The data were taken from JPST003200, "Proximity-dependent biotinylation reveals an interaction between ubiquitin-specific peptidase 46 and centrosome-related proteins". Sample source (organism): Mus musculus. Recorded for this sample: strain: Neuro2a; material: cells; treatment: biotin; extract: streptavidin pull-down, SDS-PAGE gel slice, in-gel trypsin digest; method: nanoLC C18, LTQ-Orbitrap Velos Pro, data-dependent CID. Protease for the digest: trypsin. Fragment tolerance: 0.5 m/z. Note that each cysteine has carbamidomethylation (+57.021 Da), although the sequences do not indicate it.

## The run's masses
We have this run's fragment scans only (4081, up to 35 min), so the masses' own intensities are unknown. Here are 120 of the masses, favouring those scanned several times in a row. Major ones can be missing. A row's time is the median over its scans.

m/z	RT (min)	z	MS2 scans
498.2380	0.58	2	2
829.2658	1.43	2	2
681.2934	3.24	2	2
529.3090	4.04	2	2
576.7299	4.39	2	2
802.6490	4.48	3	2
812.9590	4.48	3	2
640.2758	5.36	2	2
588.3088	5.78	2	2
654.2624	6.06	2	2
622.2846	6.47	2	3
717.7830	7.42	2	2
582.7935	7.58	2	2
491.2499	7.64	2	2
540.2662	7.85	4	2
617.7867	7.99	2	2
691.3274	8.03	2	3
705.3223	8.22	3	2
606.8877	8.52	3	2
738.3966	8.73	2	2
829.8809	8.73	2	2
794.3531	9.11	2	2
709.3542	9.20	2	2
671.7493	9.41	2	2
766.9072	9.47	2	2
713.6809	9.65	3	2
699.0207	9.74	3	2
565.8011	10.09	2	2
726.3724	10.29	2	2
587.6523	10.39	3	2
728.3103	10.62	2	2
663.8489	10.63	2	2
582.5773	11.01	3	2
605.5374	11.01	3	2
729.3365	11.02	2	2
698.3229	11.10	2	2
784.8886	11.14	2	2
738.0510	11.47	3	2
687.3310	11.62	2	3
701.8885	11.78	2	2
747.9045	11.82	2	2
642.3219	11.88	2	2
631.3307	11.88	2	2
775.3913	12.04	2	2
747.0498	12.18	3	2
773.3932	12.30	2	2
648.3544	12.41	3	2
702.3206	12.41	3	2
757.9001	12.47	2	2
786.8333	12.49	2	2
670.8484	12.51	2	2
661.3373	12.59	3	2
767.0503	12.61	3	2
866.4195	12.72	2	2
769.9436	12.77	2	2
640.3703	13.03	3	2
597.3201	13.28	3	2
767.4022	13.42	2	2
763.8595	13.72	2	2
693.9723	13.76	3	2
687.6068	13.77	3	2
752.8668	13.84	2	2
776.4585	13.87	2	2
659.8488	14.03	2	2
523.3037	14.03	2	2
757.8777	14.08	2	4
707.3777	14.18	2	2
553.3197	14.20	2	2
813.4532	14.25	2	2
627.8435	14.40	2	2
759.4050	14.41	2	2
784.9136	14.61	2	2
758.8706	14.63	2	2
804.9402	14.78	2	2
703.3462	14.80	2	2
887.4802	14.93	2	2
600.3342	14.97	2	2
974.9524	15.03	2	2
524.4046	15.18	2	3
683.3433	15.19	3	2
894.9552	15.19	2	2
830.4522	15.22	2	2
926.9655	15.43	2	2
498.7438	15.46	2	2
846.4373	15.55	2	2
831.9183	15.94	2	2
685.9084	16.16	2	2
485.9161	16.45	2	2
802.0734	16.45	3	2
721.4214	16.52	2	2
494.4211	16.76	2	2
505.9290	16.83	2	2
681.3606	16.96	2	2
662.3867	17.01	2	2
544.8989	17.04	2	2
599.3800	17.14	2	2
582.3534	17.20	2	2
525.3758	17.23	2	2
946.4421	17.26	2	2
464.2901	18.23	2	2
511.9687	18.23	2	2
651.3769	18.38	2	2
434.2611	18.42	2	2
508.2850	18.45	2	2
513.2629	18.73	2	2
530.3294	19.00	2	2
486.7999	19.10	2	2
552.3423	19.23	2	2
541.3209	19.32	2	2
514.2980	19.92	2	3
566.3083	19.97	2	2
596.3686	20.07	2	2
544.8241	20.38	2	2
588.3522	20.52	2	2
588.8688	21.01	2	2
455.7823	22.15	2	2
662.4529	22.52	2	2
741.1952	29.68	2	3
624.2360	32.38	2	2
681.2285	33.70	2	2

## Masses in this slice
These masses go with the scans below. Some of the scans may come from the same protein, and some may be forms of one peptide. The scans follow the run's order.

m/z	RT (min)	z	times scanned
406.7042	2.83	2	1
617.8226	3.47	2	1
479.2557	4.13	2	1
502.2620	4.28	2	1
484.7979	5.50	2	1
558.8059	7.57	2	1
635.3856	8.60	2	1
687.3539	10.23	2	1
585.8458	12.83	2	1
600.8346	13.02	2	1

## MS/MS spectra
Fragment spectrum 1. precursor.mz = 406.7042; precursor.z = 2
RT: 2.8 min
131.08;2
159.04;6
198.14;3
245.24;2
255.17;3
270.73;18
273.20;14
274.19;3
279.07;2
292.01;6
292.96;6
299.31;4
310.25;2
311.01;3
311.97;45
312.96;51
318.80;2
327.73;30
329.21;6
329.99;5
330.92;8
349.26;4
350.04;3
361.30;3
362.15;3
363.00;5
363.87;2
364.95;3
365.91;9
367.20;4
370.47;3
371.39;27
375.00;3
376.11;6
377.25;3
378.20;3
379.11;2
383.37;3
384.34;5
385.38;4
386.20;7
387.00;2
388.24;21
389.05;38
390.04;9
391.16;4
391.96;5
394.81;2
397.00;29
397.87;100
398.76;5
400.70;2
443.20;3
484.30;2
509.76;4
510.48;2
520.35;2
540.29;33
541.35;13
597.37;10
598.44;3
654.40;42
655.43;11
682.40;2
Best match: ASGGPGGGPR
Confidence in the match: 99%
Other possibilities: none found
From: Elongator complex protein 4 (Elp4, Q9ER73)
Ion assignments: y3 329.21, y4 386.20, y5 443.20, y6 540.29, y6^2 270.73, y7 597.37, y8 654.40, y8^2 327.73, y9^2 371.39, b2 159.04, b4 273.20, b7 484.30, b3-H2O 198.14, a2 131.08, a4 245.24, prec-H2O^2 397.87, y7 M+1 598.44, y8 M+1 655.43

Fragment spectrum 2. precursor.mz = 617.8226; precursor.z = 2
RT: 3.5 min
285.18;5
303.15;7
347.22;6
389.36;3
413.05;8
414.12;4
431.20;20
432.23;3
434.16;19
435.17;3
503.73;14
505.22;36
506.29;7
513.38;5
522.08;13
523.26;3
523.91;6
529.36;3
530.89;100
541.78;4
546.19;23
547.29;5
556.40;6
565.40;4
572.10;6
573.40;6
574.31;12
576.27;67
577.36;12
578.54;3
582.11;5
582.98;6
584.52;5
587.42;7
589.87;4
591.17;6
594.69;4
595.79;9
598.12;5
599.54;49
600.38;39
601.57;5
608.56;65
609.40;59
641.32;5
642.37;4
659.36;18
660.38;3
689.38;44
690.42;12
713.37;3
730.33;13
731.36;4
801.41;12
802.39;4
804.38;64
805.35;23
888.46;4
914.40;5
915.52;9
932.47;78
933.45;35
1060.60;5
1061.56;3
Best match: SSKQDLAASTAR
Confidence in the match: 99%
Other possibilities: none found
From: Elongator complex protein 4 (Elp4, Q9ER73)
Ion assignments: y3 347.22, y4 434.16, y5 505.22, y6 576.27, y7 689.38, y8 804.38, y9 932.47, y11^2 574.31, b3 303.15, b4 431.20, b5 546.19, b6 659.36, b7 730.33, b8 801.41, b9 888.46, y9-H2O 914.40, y9-NH3 915.52, b3-H2O 285.18, b6-H2O 641.32, b7-NH3 713.37, y10^2 or b11^2 530.89, prec-H2O^2 608.56, b4 M+1 432.23, y4 M+1 435.17, y5 M+1 506.29, b5 M+1 547.29, y6 M+1 577.36, b6 M+1 660.38, y7 M+1 690.42, b7 M+1 731.36, b8 M+1 802.39, y8 M+1 805.35, y9 M+1 933.45

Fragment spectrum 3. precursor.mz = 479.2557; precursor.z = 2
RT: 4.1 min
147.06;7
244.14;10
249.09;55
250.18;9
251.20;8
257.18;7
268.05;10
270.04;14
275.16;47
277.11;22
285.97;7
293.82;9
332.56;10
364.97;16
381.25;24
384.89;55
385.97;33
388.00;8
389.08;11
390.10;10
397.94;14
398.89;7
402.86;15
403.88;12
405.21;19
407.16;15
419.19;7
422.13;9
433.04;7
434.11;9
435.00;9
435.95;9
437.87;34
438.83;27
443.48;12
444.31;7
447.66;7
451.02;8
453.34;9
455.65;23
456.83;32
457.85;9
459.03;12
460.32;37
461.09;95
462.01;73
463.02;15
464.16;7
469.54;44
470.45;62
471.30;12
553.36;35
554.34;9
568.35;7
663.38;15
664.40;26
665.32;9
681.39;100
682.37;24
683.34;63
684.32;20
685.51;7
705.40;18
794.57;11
Best match: YLQYDKK
Confidence in the match: 99%
Other possibilities: none found
From: HAUS augmin-like complex subunit 8 (Haus8, Q99L00)
Ion assignments: y1 147.06, y2 275.16, y4 553.36, y5 681.39, y6 794.57, b2 277.11, b3 405.21, b4 568.35, b5 683.34, y2-H2O 257.18, y5-H2O 663.38, a2 249.09, prec-H2O^2 470.45, y4 M+1 554.34, y5 M+1 682.37, b5 M+1 684.32

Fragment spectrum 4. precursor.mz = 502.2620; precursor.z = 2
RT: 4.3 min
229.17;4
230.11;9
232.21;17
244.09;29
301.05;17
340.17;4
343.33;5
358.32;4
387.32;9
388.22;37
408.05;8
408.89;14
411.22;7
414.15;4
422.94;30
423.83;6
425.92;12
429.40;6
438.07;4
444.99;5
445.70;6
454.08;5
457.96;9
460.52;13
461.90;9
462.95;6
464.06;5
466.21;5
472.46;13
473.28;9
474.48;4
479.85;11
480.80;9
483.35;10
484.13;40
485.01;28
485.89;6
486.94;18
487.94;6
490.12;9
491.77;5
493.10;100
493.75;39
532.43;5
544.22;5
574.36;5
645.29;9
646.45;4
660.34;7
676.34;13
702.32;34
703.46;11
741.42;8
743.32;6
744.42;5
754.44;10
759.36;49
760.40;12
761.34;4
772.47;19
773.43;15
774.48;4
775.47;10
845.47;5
Best match: SAAAGACAVPK at M+1
Confidence in the match: 90%
Other possibilities: none found
From: HAUS augmin-like complex subunit 8 (Haus8, Q99L00)
Ion assignments: y2 244.09, y3 343.33, y4 414.15, y5 574.36, y6 645.29, y7 702.32, y8^2 387.32, y9^2 422.94, b3 230.11, b4 301.05, b8 660.34, b9 759.36, b5-H2O 340.17, b6-H2O 411.22, prec-H2O^2 493.10, y6 M+1 646.45, y7 M+1 703.46, b9 M+1 760.40

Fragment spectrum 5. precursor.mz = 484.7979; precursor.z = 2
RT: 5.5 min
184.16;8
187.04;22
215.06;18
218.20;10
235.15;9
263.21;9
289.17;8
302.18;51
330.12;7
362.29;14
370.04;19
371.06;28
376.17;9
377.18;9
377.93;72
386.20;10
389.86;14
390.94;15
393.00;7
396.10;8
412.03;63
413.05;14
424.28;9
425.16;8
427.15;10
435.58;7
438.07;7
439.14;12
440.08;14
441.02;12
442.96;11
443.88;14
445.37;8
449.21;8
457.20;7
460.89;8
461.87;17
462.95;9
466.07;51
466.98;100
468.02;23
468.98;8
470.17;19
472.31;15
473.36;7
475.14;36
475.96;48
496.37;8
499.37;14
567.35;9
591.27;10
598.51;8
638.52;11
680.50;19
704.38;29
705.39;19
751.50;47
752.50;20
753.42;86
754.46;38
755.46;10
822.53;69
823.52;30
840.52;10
Best match: VDRVPLAAK
Confidence in the match: 99%
Other possibilities: none found
From: Transcription initiation factor TFIID subunit 7 (Taf7, Q9R1C0)
Ion assignments: y2 218.20, y3 289.17, y5 499.37, y6 598.51, y7 754.46, y7^2 377.93, y8^2 435.58, b2 215.06, b3 371.06, b4 470.17, b5 567.35, b6 680.50, b7 751.50, b8 822.53, b8^2 412.03, a2 187.04, prec-H2O^2 475.96, b7 M+1 752.50, y7 M+1 755.46, b8 M+1 823.52

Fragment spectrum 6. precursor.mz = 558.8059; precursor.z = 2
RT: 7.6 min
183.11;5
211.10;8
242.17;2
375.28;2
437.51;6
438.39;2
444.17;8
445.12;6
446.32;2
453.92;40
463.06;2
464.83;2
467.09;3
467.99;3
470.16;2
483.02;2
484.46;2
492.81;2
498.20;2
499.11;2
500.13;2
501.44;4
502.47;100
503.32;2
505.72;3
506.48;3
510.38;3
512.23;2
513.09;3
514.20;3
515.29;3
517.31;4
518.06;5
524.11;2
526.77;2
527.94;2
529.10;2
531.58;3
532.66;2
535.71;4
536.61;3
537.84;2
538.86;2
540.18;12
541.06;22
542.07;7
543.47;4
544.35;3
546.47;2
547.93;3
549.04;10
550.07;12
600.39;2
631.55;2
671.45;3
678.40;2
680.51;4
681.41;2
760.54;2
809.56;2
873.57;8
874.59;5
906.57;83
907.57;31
Best match: LPPEYAATVR
Confidence in the match: 99%
Other possibilities: none found
From: Transcription initiation factor TFIID subunit 7 (Taf7, Q9R1C0)
Ion assignments: y3 375.28, y5 517.31, y6 680.51, y7 809.56, y8 906.57, y8^2 453.92, y9^2 502.47, b2 211.10, b4 437.51, b5 600.39, b6 671.45, prec-H2O^2 550.07, b4 M+1 438.39, y6 M+1 681.41, y8 M+1 907.57

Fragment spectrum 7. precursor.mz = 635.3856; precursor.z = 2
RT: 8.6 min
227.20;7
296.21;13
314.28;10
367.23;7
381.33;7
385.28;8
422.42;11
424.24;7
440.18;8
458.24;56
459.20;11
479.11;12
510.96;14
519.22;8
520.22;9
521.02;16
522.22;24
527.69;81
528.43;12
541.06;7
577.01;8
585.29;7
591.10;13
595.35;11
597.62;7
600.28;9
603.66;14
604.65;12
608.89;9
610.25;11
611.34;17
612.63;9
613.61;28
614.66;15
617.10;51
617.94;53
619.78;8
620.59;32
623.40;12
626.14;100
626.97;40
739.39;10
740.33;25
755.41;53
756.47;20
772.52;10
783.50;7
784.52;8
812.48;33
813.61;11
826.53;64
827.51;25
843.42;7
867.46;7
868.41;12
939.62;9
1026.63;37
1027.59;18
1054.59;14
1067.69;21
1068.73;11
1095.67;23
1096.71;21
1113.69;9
Best match: LLSIAGTRPSVR
Confidence in the match: 99%
Other possibilities: none found
From: Elongator complex protein 4 (Elp4, Q9ER73)
Ion assignments: y4 458.24, y7 772.52, y8 843.42, y8^2 422.42, y9^2 479.11, y10^2 522.22, b2 227.20, b3 314.28, b8 812.48, b11 1095.67, y4-H2O 440.18, y9-NH3 939.62, b3-H2O 296.21, prec-H2O^2 626.14, y4 M+1 459.20, b8 M+1 813.61

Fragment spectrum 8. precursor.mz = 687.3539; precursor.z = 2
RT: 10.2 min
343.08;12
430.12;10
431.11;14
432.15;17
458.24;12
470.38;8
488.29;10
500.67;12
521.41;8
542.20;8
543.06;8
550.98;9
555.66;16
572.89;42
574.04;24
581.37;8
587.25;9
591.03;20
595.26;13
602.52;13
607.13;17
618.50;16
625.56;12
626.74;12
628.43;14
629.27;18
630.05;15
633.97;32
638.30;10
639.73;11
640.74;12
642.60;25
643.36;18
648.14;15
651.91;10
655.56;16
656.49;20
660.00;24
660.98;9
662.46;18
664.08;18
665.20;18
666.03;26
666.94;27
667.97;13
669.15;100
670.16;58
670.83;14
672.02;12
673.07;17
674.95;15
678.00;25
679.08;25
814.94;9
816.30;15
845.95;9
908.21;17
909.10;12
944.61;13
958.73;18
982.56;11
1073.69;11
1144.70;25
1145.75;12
Best match: TQAEDNLNLLSR
Confidence in the match: 90%
Other possibilities: none found
From: Centrosomal protein CEP57L1 (Cep57l1, Q8VDS7)
Ion assignments: y4 488.29, y5 602.52, y8 944.61, y9 1073.69, y10 1144.70, y10^2 572.89, b4 430.12, y10 M+1 1145.75

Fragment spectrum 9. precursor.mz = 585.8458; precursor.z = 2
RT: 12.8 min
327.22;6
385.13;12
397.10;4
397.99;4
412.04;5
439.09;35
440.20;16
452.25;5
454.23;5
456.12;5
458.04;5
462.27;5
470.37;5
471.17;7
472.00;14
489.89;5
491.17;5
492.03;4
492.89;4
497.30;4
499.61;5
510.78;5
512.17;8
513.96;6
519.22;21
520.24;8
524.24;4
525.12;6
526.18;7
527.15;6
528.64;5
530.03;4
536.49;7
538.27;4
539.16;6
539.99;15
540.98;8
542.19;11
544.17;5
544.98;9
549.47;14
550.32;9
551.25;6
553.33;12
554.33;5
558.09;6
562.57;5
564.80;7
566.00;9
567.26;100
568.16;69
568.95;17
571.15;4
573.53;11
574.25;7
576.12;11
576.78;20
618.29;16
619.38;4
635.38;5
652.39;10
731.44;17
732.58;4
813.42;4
Best match: VNLLLVGDATR
Confidence in the match: 99%
Other possibilities: none found
From: Spermatogenesis- and oogenesis-specific basic helix-loop-helix-containing protein 2 (Sohlh2, Q9D489)
Ion assignments: y4 462.27, y5 519.22, y6 618.29, y7 731.44, b3 327.22, b5 553.33, b6 652.39, b6-NH3 635.38, prec-H2O^2 576.78, y5 M+1 520.24, b5 M+1 554.33, y6 M+1 619.38, y7 M+1 732.58

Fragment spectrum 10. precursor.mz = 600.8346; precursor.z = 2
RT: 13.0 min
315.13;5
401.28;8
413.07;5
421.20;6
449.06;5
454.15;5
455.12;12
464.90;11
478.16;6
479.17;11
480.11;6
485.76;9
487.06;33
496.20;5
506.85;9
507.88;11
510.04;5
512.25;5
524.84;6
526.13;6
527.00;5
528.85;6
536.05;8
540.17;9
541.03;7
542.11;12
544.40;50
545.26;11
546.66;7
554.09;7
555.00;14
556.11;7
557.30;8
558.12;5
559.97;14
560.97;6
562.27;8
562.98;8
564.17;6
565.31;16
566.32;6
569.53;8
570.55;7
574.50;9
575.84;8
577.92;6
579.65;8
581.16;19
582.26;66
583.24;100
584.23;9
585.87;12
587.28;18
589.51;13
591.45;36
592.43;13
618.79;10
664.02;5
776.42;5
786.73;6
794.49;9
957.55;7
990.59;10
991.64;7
Best match: IPWELLQSSK
Confidence in the match: 95%
Other possibilities: none found
From: Elongator complex protein 4 (Elp4, Q9ER73)
Ion assignments: y5 562.27, y8 990.59, y9^2 544.40, b4 526.13, y8-H2O^2 487.06, prec-H2O^2 591.45, y8 M+1 991.64

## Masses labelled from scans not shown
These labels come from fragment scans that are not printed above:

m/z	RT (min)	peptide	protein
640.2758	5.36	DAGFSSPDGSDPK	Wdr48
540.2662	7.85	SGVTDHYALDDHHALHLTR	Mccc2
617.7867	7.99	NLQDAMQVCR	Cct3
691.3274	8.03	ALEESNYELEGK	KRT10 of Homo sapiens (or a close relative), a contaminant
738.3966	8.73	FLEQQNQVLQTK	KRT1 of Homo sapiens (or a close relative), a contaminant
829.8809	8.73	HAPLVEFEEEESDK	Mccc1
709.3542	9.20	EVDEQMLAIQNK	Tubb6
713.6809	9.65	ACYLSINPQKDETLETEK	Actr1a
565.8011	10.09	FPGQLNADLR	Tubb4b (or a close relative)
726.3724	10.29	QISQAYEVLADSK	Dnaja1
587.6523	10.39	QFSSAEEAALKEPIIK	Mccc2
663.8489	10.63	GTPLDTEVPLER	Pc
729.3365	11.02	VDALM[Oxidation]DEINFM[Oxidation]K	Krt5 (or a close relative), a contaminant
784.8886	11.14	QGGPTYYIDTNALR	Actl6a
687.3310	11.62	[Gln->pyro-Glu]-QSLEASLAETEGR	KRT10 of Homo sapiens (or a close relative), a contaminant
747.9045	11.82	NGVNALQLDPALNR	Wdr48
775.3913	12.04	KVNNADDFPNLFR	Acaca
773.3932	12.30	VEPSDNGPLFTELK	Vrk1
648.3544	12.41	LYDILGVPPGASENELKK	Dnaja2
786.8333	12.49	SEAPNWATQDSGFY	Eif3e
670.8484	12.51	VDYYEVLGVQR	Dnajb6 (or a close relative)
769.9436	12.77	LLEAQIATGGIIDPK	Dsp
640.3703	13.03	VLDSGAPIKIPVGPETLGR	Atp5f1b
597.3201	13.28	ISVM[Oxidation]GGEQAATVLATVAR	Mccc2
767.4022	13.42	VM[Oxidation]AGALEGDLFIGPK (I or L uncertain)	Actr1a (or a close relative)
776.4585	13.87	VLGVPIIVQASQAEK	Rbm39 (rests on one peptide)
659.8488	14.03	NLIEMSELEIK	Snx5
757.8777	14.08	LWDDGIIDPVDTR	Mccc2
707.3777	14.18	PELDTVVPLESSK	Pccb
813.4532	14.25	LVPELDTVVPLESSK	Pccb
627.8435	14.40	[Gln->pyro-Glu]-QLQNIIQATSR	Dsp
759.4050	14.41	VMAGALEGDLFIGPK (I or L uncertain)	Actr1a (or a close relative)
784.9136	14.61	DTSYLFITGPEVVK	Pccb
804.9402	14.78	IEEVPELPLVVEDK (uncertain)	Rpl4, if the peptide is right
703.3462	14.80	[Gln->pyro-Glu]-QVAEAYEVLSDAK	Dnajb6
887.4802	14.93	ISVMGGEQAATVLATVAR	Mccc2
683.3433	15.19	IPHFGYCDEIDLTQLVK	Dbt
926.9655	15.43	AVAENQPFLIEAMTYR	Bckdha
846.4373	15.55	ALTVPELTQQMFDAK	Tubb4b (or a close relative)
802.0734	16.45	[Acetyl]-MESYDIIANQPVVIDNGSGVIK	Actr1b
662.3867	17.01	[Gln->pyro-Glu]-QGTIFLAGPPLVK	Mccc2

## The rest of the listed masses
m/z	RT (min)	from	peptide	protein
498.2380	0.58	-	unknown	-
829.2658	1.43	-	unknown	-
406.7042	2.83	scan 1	ASGGPGGGPR	Elp4
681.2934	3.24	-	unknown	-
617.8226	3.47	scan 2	SSKQDLAASTAR	Elp4
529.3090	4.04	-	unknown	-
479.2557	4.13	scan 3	YLQYDKK	Haus8
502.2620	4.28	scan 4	SAAAGACAVPK at M+1	Haus8
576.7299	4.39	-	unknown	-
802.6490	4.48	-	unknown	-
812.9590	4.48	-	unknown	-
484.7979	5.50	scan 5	VDRVPLAAK	Taf7
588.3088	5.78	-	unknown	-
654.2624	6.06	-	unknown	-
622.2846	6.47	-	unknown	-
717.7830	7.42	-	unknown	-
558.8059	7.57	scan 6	LPPEYAATVR	Taf7
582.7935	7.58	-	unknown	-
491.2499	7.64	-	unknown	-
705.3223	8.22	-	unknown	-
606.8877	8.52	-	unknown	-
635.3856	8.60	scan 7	LLSIAGTRPSVR	Elp4
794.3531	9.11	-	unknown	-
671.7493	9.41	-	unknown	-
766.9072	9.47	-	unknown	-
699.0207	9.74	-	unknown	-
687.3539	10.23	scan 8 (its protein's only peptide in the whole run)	TQAEDNLNLLSR	Cep57l1 (rests on one peptide)
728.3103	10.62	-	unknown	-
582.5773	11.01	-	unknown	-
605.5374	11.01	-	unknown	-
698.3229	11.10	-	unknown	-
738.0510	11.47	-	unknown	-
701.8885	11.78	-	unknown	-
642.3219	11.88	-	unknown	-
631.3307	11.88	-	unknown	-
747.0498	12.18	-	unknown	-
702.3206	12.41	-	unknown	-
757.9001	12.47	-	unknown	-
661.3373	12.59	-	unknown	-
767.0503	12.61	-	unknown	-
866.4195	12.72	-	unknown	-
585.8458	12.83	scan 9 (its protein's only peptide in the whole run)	VNLLLVGDATR	Sohlh2 (rests on one peptide)
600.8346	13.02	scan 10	IPWELLQSSK	Elp4
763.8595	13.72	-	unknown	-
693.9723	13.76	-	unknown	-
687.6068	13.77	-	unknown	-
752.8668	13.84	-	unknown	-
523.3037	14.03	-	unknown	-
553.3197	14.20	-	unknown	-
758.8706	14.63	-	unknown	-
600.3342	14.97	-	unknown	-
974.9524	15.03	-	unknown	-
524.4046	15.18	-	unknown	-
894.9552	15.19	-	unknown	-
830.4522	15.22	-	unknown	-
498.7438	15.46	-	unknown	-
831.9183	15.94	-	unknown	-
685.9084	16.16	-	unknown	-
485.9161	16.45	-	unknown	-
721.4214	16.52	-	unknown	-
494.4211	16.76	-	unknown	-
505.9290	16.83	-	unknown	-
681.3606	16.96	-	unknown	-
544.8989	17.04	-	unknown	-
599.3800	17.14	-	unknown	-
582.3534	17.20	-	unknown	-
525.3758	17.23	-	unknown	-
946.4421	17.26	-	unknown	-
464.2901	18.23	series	probably a PEG-type polymer or detergent, in a series 44.026 Da apart in neutral mass	-
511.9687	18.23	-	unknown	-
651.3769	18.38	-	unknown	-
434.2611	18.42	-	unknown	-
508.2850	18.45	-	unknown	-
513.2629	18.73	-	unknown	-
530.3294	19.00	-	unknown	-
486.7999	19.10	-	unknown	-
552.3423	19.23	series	probably a PEG-type polymer or detergent, in a series 44.026 Da apart in neutral mass	-
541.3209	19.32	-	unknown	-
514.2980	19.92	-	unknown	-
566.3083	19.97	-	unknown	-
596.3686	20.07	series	probably a PEG-type polymer or detergent, in a series 44.026 Da apart in neutral mass	-
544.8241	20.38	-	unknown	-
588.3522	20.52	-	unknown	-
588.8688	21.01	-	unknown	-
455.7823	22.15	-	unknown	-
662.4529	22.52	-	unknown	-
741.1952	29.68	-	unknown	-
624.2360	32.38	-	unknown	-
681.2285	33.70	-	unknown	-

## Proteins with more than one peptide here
- Scans 1, 2, 7 and 10: 4 peptides of Elongator complex protein 4 (Elp4, Q9ER73). These scans cover residues 35-56, 188-197 and 394-405 of its 422 residues.
- Scans 3 and 4: 2 peptides of HAUS augmin-like complex subunit 8 (Haus8, Q99L00). These scans cover residues 12-22 and 38-44 of its 373 residues.
- Scans 5 and 6: 2 peptides of Transcription initiation factor TFIID subunit 7 (Taf7, Q9R1C0). These scans cover residues 20-29 and 58-66 of its 341 residues.